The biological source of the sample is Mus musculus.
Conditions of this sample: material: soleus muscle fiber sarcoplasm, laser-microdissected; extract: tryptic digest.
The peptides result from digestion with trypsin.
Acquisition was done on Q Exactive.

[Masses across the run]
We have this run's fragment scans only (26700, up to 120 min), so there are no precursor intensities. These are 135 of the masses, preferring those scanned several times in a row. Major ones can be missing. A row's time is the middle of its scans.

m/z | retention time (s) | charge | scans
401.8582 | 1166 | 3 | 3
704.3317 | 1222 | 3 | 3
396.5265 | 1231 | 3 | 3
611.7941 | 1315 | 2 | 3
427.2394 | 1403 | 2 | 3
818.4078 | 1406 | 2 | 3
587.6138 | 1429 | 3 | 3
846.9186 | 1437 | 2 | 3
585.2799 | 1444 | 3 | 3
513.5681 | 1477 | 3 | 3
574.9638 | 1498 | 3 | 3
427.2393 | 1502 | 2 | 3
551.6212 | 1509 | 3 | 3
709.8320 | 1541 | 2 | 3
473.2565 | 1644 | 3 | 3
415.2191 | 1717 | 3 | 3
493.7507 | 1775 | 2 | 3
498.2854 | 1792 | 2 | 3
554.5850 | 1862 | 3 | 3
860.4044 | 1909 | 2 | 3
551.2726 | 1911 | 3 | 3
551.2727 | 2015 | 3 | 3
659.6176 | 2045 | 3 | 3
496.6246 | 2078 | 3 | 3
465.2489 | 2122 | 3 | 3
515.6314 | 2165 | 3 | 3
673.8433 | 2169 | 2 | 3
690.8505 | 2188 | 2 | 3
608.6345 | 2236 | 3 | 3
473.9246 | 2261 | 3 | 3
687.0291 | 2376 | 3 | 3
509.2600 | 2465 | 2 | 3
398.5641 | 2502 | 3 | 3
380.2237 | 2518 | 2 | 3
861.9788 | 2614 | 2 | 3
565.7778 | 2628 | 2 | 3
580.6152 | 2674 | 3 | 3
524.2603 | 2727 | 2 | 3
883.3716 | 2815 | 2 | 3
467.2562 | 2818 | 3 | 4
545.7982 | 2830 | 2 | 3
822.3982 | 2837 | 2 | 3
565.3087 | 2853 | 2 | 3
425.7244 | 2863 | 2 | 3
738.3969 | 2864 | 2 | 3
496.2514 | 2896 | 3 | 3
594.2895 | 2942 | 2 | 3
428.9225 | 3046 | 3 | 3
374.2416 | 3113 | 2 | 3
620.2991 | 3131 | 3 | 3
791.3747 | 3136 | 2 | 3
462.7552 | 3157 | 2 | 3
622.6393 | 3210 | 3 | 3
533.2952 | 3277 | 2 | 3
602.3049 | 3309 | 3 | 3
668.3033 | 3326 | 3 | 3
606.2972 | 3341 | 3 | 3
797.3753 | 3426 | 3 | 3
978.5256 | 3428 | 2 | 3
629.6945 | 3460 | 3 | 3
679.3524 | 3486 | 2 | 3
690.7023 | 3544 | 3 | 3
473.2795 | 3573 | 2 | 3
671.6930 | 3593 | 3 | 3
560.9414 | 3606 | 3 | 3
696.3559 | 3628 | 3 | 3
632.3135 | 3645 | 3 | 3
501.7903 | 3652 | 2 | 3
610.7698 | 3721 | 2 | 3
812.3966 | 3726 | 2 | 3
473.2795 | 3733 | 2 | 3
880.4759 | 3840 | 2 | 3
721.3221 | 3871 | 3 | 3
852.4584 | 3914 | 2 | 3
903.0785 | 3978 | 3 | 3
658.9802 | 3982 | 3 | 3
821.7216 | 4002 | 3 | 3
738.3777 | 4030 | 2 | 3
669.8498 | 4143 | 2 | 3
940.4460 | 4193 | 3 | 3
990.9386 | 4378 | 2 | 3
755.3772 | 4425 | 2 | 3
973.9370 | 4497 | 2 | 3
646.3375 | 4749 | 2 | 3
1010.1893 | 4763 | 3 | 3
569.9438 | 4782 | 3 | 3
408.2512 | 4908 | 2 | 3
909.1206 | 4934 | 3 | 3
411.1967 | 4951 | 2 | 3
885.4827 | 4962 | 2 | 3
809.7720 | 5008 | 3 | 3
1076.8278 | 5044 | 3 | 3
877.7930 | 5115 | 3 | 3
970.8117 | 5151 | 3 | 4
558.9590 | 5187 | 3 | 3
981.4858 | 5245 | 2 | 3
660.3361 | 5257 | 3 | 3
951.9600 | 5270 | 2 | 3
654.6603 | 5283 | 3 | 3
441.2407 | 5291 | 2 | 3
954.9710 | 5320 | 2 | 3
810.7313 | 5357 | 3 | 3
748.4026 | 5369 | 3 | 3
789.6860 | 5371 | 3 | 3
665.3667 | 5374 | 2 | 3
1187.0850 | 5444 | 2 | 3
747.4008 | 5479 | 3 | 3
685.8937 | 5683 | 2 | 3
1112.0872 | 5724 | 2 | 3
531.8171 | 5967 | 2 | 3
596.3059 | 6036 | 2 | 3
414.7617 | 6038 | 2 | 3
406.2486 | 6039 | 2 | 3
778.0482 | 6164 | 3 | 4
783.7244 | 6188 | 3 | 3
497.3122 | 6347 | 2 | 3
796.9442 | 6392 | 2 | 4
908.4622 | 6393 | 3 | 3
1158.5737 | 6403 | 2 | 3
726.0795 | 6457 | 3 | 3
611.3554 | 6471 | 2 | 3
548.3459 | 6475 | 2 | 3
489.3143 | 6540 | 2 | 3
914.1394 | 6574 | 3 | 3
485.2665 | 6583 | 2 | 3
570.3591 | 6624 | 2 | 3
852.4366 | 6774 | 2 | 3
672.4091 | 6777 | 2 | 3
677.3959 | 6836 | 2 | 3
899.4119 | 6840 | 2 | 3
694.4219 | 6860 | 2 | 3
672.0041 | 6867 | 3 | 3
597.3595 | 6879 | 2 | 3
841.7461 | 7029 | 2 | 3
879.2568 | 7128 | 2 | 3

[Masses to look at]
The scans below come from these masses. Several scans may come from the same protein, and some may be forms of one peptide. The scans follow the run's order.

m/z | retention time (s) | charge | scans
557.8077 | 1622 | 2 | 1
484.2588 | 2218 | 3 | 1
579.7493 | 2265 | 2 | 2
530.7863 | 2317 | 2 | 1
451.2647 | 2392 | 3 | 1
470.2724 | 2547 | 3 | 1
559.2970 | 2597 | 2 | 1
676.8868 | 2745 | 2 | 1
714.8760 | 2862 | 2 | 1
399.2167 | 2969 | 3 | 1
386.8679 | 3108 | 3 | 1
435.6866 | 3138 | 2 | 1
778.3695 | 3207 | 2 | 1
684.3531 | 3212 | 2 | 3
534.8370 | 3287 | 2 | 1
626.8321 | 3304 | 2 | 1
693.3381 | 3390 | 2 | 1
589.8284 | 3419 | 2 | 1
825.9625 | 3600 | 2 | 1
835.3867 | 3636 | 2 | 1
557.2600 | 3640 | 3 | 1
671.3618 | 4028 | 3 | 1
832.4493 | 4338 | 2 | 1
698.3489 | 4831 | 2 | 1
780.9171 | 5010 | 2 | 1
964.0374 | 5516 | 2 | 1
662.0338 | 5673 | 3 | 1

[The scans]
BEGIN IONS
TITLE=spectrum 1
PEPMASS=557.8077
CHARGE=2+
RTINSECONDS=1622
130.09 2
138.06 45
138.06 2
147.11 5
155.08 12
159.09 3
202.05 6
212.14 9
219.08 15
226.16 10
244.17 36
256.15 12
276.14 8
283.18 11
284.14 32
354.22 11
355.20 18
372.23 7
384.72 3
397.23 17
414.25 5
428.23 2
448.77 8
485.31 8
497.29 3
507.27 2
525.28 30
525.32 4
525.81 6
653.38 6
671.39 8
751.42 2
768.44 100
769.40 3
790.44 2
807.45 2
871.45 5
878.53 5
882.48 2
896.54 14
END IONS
Explained peaks:
147.11: y1
244.17: y2
372.23: y3
485.31: y4
671.39: y5
768.44: y6
384.72: y6(2+)
896.54: y7
448.77: y7(2+)
219.08: b2
871.45: b7
130.09: y1-NH3
226.16: y2-H2O
354.22: y3-H2O
355.20: y3-NH3
751.42: y6-NH3
155.08: b2-CH4SO
283.18: b3-CH4SO
807.45: b7-CH4SO
525.81: prec-CH4SO(2+)
256.15: internal PW-CO
276.14: internal M[+15.9949]K
284.14: internal PW
397.23: internal PWI
428.23: internal WIQ
525.28: internal PWIQ
525.32: internal KPWI
159.09: imm W
Rank 1: AM[+15.9949]KPWIQPK
Certainty: 0.99
Source protein: Alpha-S2-casein (CSN1S2, P02663, Bos taurus), a common contaminant

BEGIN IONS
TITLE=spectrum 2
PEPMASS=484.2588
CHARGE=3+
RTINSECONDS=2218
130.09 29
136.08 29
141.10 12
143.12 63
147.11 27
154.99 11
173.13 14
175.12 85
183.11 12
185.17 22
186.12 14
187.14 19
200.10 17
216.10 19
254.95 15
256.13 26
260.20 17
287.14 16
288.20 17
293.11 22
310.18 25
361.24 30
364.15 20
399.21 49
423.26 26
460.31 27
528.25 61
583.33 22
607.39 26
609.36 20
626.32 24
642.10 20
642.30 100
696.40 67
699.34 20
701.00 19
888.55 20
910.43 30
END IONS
Explained peaks:
147.11: y1
310.18: y2
423.26: y3
609.36: y5
696.40: y6
399.21: b3
528.25: b4
642.30: b5
130.09: y1-NH3
136.08: imm Y
Rank 1: RNQENISSVLYK
Certainty: 0.99
Source protein: Nebulin (Neb, A0A571BF58)

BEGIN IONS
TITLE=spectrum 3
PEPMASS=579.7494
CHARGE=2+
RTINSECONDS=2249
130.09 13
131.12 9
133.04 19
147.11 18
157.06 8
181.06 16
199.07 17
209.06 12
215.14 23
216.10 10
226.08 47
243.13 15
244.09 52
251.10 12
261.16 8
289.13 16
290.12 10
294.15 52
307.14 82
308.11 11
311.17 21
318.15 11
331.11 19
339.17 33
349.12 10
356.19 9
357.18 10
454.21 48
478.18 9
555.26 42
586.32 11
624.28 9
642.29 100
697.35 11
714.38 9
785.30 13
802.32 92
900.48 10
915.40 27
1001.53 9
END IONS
Explained peaks:
147.11: y1
307.14: y2
454.21: y3
555.26: y4
642.29: y5
802.32: y6
915.40: y7
244.09: b2
357.18: b3
130.09: y1-NH3
289.13: y2-H2O
290.12: y2-NH3
624.28: y5-H2O
785.30: y6-NH3
226.08: b2-H2O
339.17: b3-H2O
216.10: a2
308.11: internal FC[+57.0215]
331.11: internal C[+57.0215]ST-H2O
349.12: internal C[+57.0215]ST
133.04: imm C(cam)
Rank 1: ENLC[+57.0215]STFC[+57.0215]K
Certainty: 0.99
Source protein: Alpha-S2-casein (CSN1S2, P02663, Bos taurus), a common contaminant

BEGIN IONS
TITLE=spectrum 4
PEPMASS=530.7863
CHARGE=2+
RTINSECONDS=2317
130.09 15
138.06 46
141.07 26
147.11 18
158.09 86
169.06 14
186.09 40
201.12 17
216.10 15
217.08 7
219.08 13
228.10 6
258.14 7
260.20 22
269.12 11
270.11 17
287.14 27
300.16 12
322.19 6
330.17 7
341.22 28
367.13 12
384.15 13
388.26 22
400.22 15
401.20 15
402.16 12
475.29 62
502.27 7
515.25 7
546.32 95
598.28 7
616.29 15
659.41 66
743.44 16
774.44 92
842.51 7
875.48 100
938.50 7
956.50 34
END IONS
Explained peaks:
147.11: y1
260.20: y2
388.26: y3
475.29: y4
546.32: y5
659.41: y6
774.44: y7
875.48: y8
186.09: b2
287.14: b3
402.16: b4
515.25: b5
130.09: y1-NH3
169.06: b2-NH3
269.12: b3-H2O
270.11: b3-NH3
384.15: b4-H2O
158.09: a2
216.10: internal SQ
217.08: internal TD
300.16: internal DIA
330.17: internal TDI
400.22: internal IASQ
401.20: internal ATDI
Rank 1: NATDIASQIK
Certainty: 0.99
Source protein: Nebulin (Neb, A0A571BF58)

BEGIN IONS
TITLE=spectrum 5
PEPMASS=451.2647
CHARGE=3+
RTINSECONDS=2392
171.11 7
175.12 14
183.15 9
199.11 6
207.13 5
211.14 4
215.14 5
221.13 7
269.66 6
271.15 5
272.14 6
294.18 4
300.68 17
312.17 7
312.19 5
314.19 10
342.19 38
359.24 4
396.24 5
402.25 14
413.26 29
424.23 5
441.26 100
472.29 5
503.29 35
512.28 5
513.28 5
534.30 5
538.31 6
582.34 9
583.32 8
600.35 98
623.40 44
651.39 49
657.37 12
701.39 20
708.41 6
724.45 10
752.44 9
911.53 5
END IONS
Explained peaks:
175.12: y1
402.25: y3
503.29: y4
600.35: y5
300.68: y5(2+)
701.39: y6
911.53: y8
271.15: b2
342.19: b3
441.26: b4
221.13: b4(2+)
538.31: b5
269.66: b5(2+)
651.39: b6
752.44: b7
272.14: y2-NH3
582.34: y5-H2O
583.32: y5-NH3
424.23: b4-NH3
314.19: a3
413.26: a4
623.40: a6
724.45: a7
171.11: internal AV
183.15: internal PI-CO
199.11: internal TP
211.14: internal PI
215.14: internal IT
294.18: internal PIT-H2O
312.19: internal PIT
Rank 1: RNAVPITPTLNR
Certainty: 0.99
Source protein: Alpha-S2-casein (CSN1S2, P02663, Bos taurus), a common contaminant

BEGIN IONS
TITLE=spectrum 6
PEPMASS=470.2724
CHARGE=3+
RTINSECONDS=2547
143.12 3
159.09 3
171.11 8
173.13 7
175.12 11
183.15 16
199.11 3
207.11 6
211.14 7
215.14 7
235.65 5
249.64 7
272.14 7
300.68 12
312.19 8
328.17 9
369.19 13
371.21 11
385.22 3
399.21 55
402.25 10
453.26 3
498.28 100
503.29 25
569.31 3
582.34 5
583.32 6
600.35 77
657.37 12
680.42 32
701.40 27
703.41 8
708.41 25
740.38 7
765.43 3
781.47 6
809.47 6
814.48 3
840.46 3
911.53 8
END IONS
Against scan 5, this peptide measures about 57.02 Da heavier. The peaks in common include that scan's y1, y3, y4, y5, y5(2+), y6 and y8. Moved by the same mass, divided by the ion's charge: that scan's b2 to 328.17, b3 to 399.21, b4 to 498.28, b4(2+) to 249.64, b6 to 708.41.
Explained peaks:
175.12: y1
402.25: y3
503.29: y4
600.35: y5
300.68: y5(2+)
701.40: y6
814.48: y7
911.53: y8
328.17: b2
399.21: b3
498.28: b4
249.64: b4(2+)
708.41: b6
809.47: b7
272.14: y2-NH3
385.22: y3-NH3
582.34: y5-H2O
583.32: y5-NH3
371.21: a3
680.42: a6
781.47: a7
143.12: internal AV-CO
171.11: internal AV
183.15: internal PI-CO
199.11: internal TP
211.14: internal PI
215.14: internal IT
312.19: internal PIT
Rank 1: [+57.0215]-RNAVPITPTLNR
Certainty: 0.70
Source protein: Alpha-S2-casein (CSN1S2, P02663, Bos taurus), a common contaminant, if the peptide is right

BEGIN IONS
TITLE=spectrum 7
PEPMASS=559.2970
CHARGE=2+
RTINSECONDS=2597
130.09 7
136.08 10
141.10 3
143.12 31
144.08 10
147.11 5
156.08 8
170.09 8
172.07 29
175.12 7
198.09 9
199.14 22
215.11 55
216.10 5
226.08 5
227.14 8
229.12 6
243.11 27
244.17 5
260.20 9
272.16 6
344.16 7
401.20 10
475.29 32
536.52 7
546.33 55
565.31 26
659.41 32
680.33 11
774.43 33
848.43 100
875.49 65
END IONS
Relative to scan 4, the neutral mass is about 57.02 Da heavier. Shared peaks include that scan's y1, y2, y4, y5, y6, y7 and y8. Shifted by that mass: that scan's b2 to 243.11, b3 to 344.16.
Explained peaks:
147.11: y1
260.20: y2
475.29: y4
546.33: y5
659.41: y6
774.43: y7
875.49: y8
172.07: b1
243.11: b2
344.16: b3
130.09: y1-NH3
226.08: b2-NH3
144.08: a1
215.11: a2
198.09: internal SQ-H2O
216.10: internal SQ
229.12: internal DI
272.16: internal IAS
401.20: internal ATDI
Rank 1: [+57.0215]-NATDIASQIK
Certainty: 0.85
Source protein: Nebulin (Neb, A0A571BF58)

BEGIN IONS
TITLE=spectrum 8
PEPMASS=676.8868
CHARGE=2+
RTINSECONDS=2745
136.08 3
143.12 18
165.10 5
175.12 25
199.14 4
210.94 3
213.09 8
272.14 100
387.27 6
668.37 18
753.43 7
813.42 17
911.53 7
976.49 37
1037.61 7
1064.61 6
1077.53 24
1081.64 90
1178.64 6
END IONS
Against scan 5, the neutral mass is about 0.99 Da heavier. The peaks in common include scan 5's y1 and y8. Moved by the same mass: that scan's b2 to 272.14, b7 to 753.43.
Explained peaks:
175.12: y1
911.53: y8
1081.64: y10
272.14: b2
753.43: b7
1064.61: b10
1178.64: b11
668.37: prec-NH3(2+)
Rank 1: RN[+0.9840]AVPITPTLNR
Certainty: 0.80
Source protein: Alpha-S2-casein (CSN1S2, P02663, Bos taurus), a common contaminant, if the peptide is right

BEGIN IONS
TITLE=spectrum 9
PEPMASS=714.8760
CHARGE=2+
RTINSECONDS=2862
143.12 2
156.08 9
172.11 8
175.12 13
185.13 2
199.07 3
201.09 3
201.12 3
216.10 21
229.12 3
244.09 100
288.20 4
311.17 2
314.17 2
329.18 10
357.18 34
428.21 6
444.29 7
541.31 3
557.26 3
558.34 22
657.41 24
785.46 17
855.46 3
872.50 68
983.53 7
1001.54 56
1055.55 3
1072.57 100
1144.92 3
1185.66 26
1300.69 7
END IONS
Explained peaks:
872.50: y8
1001.54: y9
428.21: b3
557.26: b4
216.10: y2-H2O
855.46: y8-NH3
983.53: y9-H2O
Rank 1: [+57.0215]-QELEQALGIRNT
Certainty: 0.25
Competing matches: QE[+57.0215]LEQALGIRNT (0.10)
The site of the modification is ambiguous.
Source protein: SWI/SNF-related matrix-associated actin-dependent regulator of chromatin subfamily D member 1 (Smarcd1, Q61466), if the peptide is right

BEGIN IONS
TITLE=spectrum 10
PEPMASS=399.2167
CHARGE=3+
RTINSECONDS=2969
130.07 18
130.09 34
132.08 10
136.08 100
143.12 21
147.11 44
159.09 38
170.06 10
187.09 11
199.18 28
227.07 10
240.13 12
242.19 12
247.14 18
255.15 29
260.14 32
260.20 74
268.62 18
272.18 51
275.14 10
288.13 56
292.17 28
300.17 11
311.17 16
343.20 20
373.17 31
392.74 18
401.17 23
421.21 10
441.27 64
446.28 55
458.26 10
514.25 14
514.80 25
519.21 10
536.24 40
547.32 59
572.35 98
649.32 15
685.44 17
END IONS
Explained peaks:
147.11: y1
260.20: y2
446.28: y3
547.32: y4
292.17: b2
421.21: b3
536.24: b4
268.62: b4(2+)
649.32: b5
130.09: y1-NH3
242.19: y2-H2O
275.14: b2-NH3
519.21: b4-NH3
260.14: internal TW-CO
272.18: internal WL-CO
288.13: internal TW
300.17: internal WL
373.17: internal KED
136.08: imm Y
159.09: imm W
Rank 1: YKEDLTWLK
Certainty: 0.99
Source protein: Nebulin (Neb, A0A571BF58)

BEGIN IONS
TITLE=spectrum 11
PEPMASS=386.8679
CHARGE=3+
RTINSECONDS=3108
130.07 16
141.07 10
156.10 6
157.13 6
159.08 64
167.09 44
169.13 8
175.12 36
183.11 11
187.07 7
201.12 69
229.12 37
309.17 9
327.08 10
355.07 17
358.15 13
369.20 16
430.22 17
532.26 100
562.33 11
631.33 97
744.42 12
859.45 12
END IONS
Explained peaks:
175.12: y1
369.20: y2
532.26: y3
631.33: y4
744.42: y5
859.45: y6
430.22: y6(2+)
187.07: b2
159.08: a2
201.12: internal LD-CO
229.12: internal LD
358.15: internal YH[+57.0215]
Rank 1: DALDIVYH[+57.0215]R
Certainty: 0.90
Source protein: Nebulin (Neb, A0A571BF58)

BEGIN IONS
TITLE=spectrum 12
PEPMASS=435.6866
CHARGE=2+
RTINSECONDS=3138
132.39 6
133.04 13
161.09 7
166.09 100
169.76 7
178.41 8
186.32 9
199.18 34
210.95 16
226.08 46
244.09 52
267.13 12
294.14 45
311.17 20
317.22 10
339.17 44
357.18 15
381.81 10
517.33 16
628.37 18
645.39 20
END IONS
Against scan 3, this peptide measures about 288.13 Da lighter. The peaks in common include scan 3's b2 and b3. Shifted by that mass: that scan's y3 to 166.09 (y1 here), y4 to 267.13 (y2 here).
Explained peaks:
166.09: y1
267.13: y2
244.09: b2
357.18: b3
226.08: b2-H2O
339.17: b3-H2O
133.04: imm C(cam)
Rank 1: ENLC[+57.0215]STF
Certainty: 0.95
Source protein: Alpha-S2-casein (CSN1S2, P02663, Bos taurus), a common contaminant

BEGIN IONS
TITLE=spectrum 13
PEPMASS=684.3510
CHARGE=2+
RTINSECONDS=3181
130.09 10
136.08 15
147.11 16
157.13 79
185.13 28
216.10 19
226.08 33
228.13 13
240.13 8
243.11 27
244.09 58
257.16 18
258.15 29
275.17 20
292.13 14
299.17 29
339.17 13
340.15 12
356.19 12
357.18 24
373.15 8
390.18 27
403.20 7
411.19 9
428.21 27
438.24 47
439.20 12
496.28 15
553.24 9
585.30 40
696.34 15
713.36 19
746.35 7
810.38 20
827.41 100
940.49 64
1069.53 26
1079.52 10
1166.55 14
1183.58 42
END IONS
Explained peaks:
147.11: y1
275.17: y2
438.24: y3
585.30: y4
713.36: y5
827.41: y6
940.49: y7
1069.53: y8
1183.58: y9
185.13: b2
299.17: b3
428.21: b4
130.09: y1-NH3
257.16: y2-H2O
258.15: y2-NH3
696.34: y5-NH3
810.38: y6-NH3
1166.55: y9-NH3
411.19: b4-NH3
157.13: a2
216.10: internal NE-CO
226.08: internal NE-H2O
228.13: internal LN
243.11: internal NQ
244.09: internal NE
292.13: internal YQ
339.17: internal LNE-H2O
356.19: internal INQ
357.18: internal LNE
390.18: internal NQF
439.20: internal QFY
553.24: internal NQFY
136.08: imm Y
Rank 1: ALNEINQFYQK
Certainty: 0.99
Source protein: Alpha-S2-casein (CSN1S2, P02663, Bos taurus), a common contaminant

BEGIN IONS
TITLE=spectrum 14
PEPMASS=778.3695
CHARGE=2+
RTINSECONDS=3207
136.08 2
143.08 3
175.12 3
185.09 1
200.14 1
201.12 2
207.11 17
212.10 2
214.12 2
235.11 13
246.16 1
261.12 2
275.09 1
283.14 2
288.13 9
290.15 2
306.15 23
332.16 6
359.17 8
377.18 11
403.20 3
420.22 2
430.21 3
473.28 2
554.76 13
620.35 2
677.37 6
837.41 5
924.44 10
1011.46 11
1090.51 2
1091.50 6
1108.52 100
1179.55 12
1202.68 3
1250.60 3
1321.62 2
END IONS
Explained peaks:
175.12: y1
246.16: y2
473.28: y4
620.35: y5
677.37: y6
837.41: y7
924.44: y8
1011.46: y9
1108.52: y10
554.76: y10(2+)
1179.55: y11
1250.60: y12
1321.62: y13
235.11: b2
306.15: b3
377.18: b4
1090.51: y10-H2O
1091.50: y10-NH3
288.13: b3-H2O
359.17: b4-H2O
430.21: b5-H2O
207.11: a2
143.08: internal AA
185.09: internal PS
214.12: internal AAA
290.15: internal FAA
Rank 1: SFAAAPSSC[+57.0215]GFQVAR
Certainty: 0.99
Source protein: Synaptopodin 2-like protein (Synpo2l, Q8BWB1)

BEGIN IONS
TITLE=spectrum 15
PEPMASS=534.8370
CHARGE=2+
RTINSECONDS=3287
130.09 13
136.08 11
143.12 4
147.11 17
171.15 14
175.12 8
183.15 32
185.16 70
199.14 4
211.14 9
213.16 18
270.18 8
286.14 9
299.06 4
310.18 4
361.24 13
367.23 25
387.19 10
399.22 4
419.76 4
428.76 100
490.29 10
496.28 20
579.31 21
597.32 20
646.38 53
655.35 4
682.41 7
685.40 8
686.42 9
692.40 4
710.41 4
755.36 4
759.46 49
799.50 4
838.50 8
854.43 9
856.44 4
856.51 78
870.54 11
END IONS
Explained peaks:
147.11: y1
361.24: y3
490.29: y4
646.38: y5
759.46: y6
856.51: y7
428.76: y7(2+)
213.16: b2
130.09: y1-NH3
838.50: y7-H2O
419.76: y7-H2O(2+)
185.16: a2
183.15: internal PL-CO
211.14: internal PL
270.18: internal LK[+27.9949]
286.14: internal K[+27.9949]E
367.23: internal PLK[+27.9949]
387.19: internal K[+27.9949]ET
399.22: internal LK[+27.9949]E
496.28: internal PLK[+27.9949]E
597.32: internal PLK[+27.9949]ET
710.41: internal PLK[+27.9949]ETI
Rank 1: LVPLK[+27.9949]ETIK
Certainty: 0.90
Source protein: ATP synthase F(1) complex catalytic subunit beta, mitochondrial (Atp5f1b, P56480)

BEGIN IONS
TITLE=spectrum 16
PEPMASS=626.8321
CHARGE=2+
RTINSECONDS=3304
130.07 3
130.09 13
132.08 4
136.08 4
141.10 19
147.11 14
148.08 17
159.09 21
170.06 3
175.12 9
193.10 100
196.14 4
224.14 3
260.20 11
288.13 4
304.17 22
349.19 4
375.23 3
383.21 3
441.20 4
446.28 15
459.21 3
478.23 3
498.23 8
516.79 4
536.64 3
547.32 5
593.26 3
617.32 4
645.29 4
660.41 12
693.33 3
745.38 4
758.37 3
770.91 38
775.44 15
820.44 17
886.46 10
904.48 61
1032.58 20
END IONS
Against scan 10, the neutral mass is about 57.02 Da heavier. The peaks in common include scan 10's y1, y2, y3 and y4. Shifted by that mass: scan 10's b2 to 349.19, b3 to 478.23, b4 to 593.26.
Explained peaks:
147.11: y1
260.20: y2
446.28: y3
547.32: y4
660.41: y5
775.44: y6
904.48: y7
1032.58: y8
516.79: y8(2+)
349.19: b2
478.23: b3
593.26: b4
130.09: y1-NH3
886.46: y7-H2O
193.10: a1
288.13: internal TW
459.21: internal EDLT
136.08: imm Y
159.09: imm W
Rank 1: [+57.0215]-YKEDLTWLK
Certainty: 0.85
Source protein: Nebulin (Neb, A0A571BF58)

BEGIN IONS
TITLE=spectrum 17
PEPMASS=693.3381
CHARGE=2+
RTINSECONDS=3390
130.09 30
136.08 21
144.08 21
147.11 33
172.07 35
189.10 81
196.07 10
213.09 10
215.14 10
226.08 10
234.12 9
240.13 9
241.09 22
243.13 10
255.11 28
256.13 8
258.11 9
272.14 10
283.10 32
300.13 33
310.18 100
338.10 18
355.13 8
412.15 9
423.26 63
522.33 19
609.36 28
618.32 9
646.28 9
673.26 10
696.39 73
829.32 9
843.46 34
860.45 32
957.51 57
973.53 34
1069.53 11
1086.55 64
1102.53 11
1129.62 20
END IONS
Explained peaks:
147.11: y1
310.18: y2
423.26: y3
522.33: y4
609.36: y5
696.39: y6
843.46: y7
957.51: y8
1086.55: y9
172.07: b1
300.13: b2
130.09: y1-NH3
1069.53: y9-NH3
283.10: b2-NH3
412.15: b3-NH3
673.26: b5-NH3
144.08: a1
272.14: a2
258.11: internal QE
136.08: imm Y
Rank 1: [+57.0215]-NQENFSSVLYK
Certainty: 0.80
Source protein: Nebulin (Neb, A0A571BF58), if the peptide is right

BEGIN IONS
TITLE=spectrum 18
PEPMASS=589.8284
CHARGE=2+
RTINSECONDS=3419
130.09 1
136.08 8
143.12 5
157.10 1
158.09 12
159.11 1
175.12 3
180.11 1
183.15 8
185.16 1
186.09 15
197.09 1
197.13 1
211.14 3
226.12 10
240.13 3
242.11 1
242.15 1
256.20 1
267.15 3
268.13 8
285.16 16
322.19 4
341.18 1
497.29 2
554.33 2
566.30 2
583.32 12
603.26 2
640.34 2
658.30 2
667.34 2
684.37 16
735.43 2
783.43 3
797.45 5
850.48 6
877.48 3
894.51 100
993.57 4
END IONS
Explained peaks:
175.12: y1
583.32: y5
684.37: y6
797.45: y7
894.51: y8
993.57: y9
497.29: y9(2+)
186.09: b2
285.16: b3
566.30: y5-NH3
667.34: y6-NH3
877.48: y8-NH3
267.15: b3-H2O
268.13: b3-NH3
158.09: a2
183.15: internal PI-CO
197.13: internal VP
211.14: internal PI
Rank 1: NAVPITPTLN[-17.0265]R
Certainty: 0.70
Source protein: Alpha-S2-casein (CSN1S2, P02663, Bos taurus), a common contaminant, if the peptide is right

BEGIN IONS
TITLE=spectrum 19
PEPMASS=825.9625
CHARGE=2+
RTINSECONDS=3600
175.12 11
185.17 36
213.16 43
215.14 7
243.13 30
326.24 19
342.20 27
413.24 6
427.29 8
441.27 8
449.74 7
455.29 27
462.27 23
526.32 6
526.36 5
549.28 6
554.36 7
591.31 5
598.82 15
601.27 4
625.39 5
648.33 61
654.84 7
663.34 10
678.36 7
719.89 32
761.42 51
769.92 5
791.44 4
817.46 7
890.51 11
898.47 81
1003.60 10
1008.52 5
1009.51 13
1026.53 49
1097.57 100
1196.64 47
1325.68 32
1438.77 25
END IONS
Explained peaks:
175.12: y1
462.27: y4
591.31: y5
648.33: y6
761.42: y7
898.47: y8
449.74: y8(2+)
1026.53: y9
1097.57: y10
1196.64: y11
598.82: y11(2+)
1325.68: y12
663.34: y12(2+)
1438.77: y13
719.89: y13(2+)
213.16: b2
326.24: b3
455.29: b4
554.36: b5
625.39: b6
890.51: b8
1003.60: b9
1008.52: y9-H2O
1009.51: y9-NH3
185.17: a2
427.29: a4
526.36: a5
817.46: prec-NH3(2+)
215.14: internal LE-CO
243.13: internal LE
342.20: internal VLE
413.24: internal LEVA
441.27: internal VLEV
Rank 1: LVLEVAQHLGESTVR
Certainty: 0.99
Source protein: ATP synthase F(1) complex catalytic subunit beta, mitochondrial (Atp5f1b, P56480)

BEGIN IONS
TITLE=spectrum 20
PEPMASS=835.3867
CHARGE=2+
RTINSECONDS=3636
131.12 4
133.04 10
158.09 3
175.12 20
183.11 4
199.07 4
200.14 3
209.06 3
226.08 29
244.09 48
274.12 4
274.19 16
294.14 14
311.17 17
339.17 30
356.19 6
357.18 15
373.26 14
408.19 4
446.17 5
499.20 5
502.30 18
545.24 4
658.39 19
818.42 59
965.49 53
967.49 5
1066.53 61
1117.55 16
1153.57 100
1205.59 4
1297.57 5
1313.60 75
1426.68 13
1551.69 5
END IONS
Against scan 3, the neutral mass is about 511.27 Da heavier. Recurring here: scan 3's b2 and b3. Shifted by that mass: scan 3's y1 to 658.39 (y5 here), y2 to 818.42 (y6 here), y3 to 965.49 (y7 here), y4 to 1066.53 (y8 here), y5 to 1153.57 (y9 here).
Explained peaks:
175.12: y1
274.19: y2
373.26: y3
502.30: y4
658.39: y5
818.42: y6
965.49: y7
1066.53: y8
1153.57: y9
1313.60: y10
1426.68: y11
244.09: b2
357.18: b3
158.09: y1-NH3
226.08: b2-H2O
339.17: b3-H2O
499.20: b4-H2O
274.12: internal LC[+57.0215]
446.17: internal C[+57.0215]K[+27.9949]E
545.24: internal C[+57.0215]K[+27.9949]EV
133.04: imm C(cam)
Rank 1: ENLC[+57.0215]STFC[+57.0215]K[+27.9949]EVVR
Certainty: 0.90
Source protein: Alpha-S2-casein (CSN1S2, P02663, Bos taurus), a common contaminant

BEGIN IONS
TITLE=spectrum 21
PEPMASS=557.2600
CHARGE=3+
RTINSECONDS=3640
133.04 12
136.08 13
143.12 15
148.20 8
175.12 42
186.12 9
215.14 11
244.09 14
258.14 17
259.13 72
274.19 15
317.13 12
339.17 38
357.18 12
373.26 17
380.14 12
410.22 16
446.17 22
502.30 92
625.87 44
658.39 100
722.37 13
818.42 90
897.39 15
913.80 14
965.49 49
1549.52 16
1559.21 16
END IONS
The same neutral mass as scan 20, at another charge and at about the same time. Shared peaks include that scan's b3, y1, y2, y3, y4, y5, y6 and y7.
Explained peaks:
175.12: y1
274.19: y2
373.26: y3
502.30: y4
658.39: y5
818.42: y6
965.49: y7
244.09: b2
357.18: b3
339.17: b3-H2O
317.13: internal C[+57.0215]K[+27.9949]
446.17: internal C[+57.0215]K[+27.9949]E
133.04: imm C(cam)
Rank 1: ENLC[+57.0215]STFC[+57.0215]K[+27.9949]EVVR
Certainty: 0.90
Source protein: Alpha-S2-casein (CSN1S2, P02663, Bos taurus), a common contaminant

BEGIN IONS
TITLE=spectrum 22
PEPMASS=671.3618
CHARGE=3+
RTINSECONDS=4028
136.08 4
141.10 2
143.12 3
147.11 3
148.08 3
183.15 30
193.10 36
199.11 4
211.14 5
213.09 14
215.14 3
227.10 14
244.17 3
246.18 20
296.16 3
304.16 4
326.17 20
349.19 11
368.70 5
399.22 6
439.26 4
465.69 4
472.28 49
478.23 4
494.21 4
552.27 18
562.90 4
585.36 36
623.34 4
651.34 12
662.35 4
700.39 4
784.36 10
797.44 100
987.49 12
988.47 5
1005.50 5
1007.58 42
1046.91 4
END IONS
Explained peaks:
147.11: y1
246.18: y2
472.28: y4
585.36: y5
700.39: y6
797.44: y7
399.22: y7(2+)
1007.58: y9
349.19: b2
478.23: b3
662.35: b5
1005.50: b9
987.49: b9-H2O
988.47: b9-NH3
193.10: a1
183.15: internal PI-CO
199.11: internal TP
211.14: internal PI
213.09: internal PD
227.10: internal PE
326.17: internal IPD
439.26: internal IPDL
552.27: internal PDLPE
651.34: internal PDLPEV
136.08: imm Y
Rank 1: [+57.0215]-YKEAIGQGTPIPDLPEVK
Certainty: 0.50
Competing matches: YK[+57.0215]EAIGQGTPIPDLPEVK (0.15)
The site of the modification is ambiguous.
Source protein: Nebulin (Neb, A0A571BF58), if the peptide is right

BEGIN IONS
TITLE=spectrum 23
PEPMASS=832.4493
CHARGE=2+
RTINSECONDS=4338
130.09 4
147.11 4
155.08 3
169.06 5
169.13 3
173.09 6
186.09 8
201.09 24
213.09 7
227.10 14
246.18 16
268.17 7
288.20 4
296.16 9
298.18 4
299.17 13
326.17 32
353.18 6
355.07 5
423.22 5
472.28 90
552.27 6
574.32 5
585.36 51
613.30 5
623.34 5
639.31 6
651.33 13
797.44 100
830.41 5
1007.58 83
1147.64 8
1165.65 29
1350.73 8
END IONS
Explained peaks:
147.11: y1
246.18: y2
472.28: y4
585.36: y5
797.44: y7
1007.58: y9
1165.65: y11
1350.73: y13
201.09: b2
130.09: y1-NH3
1147.64: y11-H2O
574.32: y11-H2O(2+)
296.16: b3-H2O
353.18: b4-H2O
639.31: b7-H2O
173.09: a2
186.09: internal GQ
213.09: internal PD
227.10: internal PE
299.17: internal IGQ
326.17: internal IPD
423.22: internal PIPD
552.27: internal PDLPE
651.33: internal PDLPEV
Rank 1: EAIGQGTPIPDLPEVK
Certainty: 0.99
Source protein: Nebulin (Neb, A0A571BF58)

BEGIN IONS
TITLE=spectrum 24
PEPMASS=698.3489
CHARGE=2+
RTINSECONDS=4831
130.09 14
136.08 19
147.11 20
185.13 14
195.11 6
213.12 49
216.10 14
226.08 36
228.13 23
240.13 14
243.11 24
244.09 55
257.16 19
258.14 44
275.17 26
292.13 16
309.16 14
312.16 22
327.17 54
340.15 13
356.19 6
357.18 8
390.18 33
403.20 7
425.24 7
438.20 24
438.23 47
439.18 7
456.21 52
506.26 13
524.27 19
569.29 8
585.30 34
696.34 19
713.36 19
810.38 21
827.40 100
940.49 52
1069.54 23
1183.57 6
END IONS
Compared with scan 13, this peptide measures about 28.00 Da heavier. Shared peaks include that scan's y2, y3, y4, y5, y6, y7, y8 and y9. Moved by the same mass: that scan's b2 to 213.12, b3 to 327.17, b4 to 456.21.
Explained peaks:
147.11: y1
275.17: y2
438.23: y3
585.30: y4
713.36: y5
827.40: y6
940.49: y7
1069.54: y8
1183.57: y9
213.12: b2
327.17: b3
456.21: b4
569.29: b5
130.09: y1-NH3
257.16: y2-H2O
258.14: y2-NH3
696.34: y5-NH3
810.38: y6-NH3
195.11: b2-H2O
309.16: b3-H2O
438.20: b4-H2O
439.18: b4-NH3
185.13: a2
216.10: internal NE-CO
226.08: internal NE-H2O
228.13: internal LN
243.11: internal NQ
244.09: internal NE
292.13: internal YQ
356.19: internal INQ
357.18: internal LNE
390.18: internal NQF
136.08: imm Y
Rank 1: [+27.9949]-ALNEINQFYQK
Certainty: 0.85
Source protein: Alpha-S2-casein (CSN1S2, P02663, Bos taurus), a common contaminant

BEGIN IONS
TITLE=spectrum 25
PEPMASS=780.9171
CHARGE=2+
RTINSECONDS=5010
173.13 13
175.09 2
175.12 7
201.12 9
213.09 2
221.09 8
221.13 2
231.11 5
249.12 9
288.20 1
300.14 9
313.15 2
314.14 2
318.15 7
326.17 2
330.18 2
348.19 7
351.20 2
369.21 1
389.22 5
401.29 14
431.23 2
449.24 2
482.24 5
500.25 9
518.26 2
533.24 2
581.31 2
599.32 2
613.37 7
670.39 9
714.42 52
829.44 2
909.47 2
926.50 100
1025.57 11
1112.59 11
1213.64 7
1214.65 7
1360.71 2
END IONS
Explained peaks:
175.12: y1
288.20: y2
401.29: y3
613.37: y5
714.42: y6
829.44: y7
926.50: y8
1025.57: y9
1112.59: y10
1213.64: y11
1360.71: y12
201.12: b2
348.19: b3
449.24: b4
909.47: y8-NH3
330.18: b3-H2O
431.23: b4-H2O
518.26: b5-H2O
173.13: a2
213.09: internal PD
221.13: internal FT-CO
231.11: internal FT-H2O
249.12: internal FT
314.14: internal PDT
326.17: internal PDL
1214.65: y11 13C
Rank 1: SIFTSVPDTPDLLR
Certainty: 0.99
Source protein: Nebulin (Neb, A0A571BF58)

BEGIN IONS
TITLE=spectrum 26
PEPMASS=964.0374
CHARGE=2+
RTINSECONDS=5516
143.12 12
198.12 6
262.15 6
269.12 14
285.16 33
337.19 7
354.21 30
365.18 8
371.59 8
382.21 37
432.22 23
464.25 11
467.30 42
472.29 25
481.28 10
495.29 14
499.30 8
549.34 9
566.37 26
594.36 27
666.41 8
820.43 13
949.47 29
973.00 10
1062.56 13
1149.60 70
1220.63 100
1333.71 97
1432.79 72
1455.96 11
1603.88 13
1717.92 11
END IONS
Explained peaks:
262.15: y2
472.29: y4
820.43: y7
949.47: y8
1062.56: y9
1149.60: y10
1220.63: y11
1333.71: y12
1432.79: y13
382.21: b4
495.29: b5
594.36: b6
365.18: b4-NH3
354.21: a4
467.30: a5
566.37: a6
269.12: internal PNG
285.16: internal NGL
481.28: internal PNGLV
Rank 1: LPNGLVIASLENYAPLSR
Certainty: 0.99
Source protein: Cytochrome b-c1 complex subunit 2, mitochondrial (Uqcrc2, Q9DB77)

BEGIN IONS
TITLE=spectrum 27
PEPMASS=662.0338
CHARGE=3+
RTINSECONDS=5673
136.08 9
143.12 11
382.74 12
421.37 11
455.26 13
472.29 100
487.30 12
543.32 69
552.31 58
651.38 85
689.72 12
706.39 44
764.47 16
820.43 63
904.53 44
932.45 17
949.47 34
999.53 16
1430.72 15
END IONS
Explained peaks:
472.29: y4
543.32: y5
706.39: y6
820.43: y7
949.47: y8
552.31: b5
651.38: b6
764.47: b7
455.26: y4-NH3
932.45: y8-NH3
904.53: b9-H2O
143.12: a1
136.08: imm Y
Rank 1: [+57.0215]-LPNGLVIASLENYAPLSR
Certainty: 0.35
Source protein: Cytochrome b-c1 complex subunit 2, mitochondrial (Uqcrc2, Q9DB77), if the peptide is right

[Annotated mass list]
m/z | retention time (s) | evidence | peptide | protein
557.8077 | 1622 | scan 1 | AM[+15.9949]KPWIQPK | CSN1S2 of Bos taurus, a contaminant
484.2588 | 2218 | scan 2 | RNQENISSVLYK | Neb
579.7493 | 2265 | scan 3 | ENLC[+57.0215]STFC[+57.0215]K | CSN1S2 of Bos taurus, a contaminant
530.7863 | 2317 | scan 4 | NATDIASQIK | Neb
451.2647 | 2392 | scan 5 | RNAVPITPTLNR | CSN1S2 of Bos taurus, a contaminant
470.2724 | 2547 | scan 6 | [+57.0215]-RNAVPITPTLNR (uncertain) | CSN1S2 of Bos taurus, a contaminant, if the peptide is right
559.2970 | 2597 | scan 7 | [+57.0215]-NATDIASQIK | Neb
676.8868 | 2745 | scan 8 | RN[+0.9840]AVPITPTLNR (uncertain) | CSN1S2 of Bos taurus, a contaminant, if the peptide is right
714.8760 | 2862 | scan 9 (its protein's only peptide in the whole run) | [+57.0215]-QELEQALGIRNT (only a guess) | Smarcd1, if the peptide is right (rests on one peptide)
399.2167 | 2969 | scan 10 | YKEDLTWLK | Neb
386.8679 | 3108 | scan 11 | DALDIVYH[+57.0215]R | Neb
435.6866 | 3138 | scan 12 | ENLC[+57.0215]STF | CSN1S2 of Bos taurus, a contaminant
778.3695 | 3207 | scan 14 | SFAAAPSSC[+57.0215]GFQVAR | Synpo2l
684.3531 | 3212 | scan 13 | ALNEINQFYQK | CSN1S2 of Bos taurus, a contaminant
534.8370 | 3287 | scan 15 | LVPLK[+27.9949]ETIK | Atp5f1b
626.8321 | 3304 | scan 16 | [+57.0215]-YKEDLTWLK | Neb
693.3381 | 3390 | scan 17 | [+57.0215]-NQENFSSVLYK (uncertain) | Neb, if the peptide is right
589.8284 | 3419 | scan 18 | NAVPITPTLN[-17.0265]R (uncertain) | CSN1S2 of Bos taurus, a contaminant, if the peptide is right
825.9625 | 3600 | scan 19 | LVLEVAQHLGESTVR | Atp5f1b
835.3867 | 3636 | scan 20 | ENLC[+57.0215]STFC[+57.0215]K[+27.9949]EVVR | CSN1S2 of Bos taurus, a contaminant
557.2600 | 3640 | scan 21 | ENLC[+57.0215]STFC[+57.0215]K[+27.9949]EVVR | CSN1S2 of Bos taurus, a contaminant
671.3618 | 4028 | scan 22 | [+57.0215]-YKEAIGQGTPIPDLPEVK (uncertain) | Neb, if the peptide is right
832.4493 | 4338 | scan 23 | EAIGQGTPIPDLPEVK | Neb
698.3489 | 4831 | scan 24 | [+27.9949]-ALNEINQFYQK | CSN1S2 of Bos taurus, a contaminant
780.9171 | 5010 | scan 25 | SIFTSVPDTPDLLR | Neb
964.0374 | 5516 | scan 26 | LPNGLVIASLENYAPLSR | Uqcrc2
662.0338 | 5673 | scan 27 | [+57.0215]-LPNGLVIASLENYAPLSR (only a guess) | Uqcrc2, if the peptide is right

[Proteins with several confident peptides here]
- Scans 1, 3, 5, 12, 13, 20, 21 and 24: 6 peptides of Alpha-S2-casein (CSN1S2, P02663, Bos taurus), a common contaminant. These scans cover residues 48-60, 96-106, 129-140 and 204-212 of its 222 residues. Scans 6, 8 and 18 may belong here too.
- Scans 2, 4, 7, 10, 11, 16, 23 and 25: 6 peptides of Nebulin (Neb, A0A571BF58). These scans cover residues 5894-5907, 6006-6014, 6060-6068, 6798-6807, 6946-6961 and 7182-7193 of its 7523 residues. Scans 17 and 22 may belong here too.
- Scans 15 and 19: 2 peptides of ATP synthase F(1) complex catalytic subunit beta, mitochondrial (Atp5f1b, P56480). These scans cover residues 95-109 and 481-489 of its 529 residues.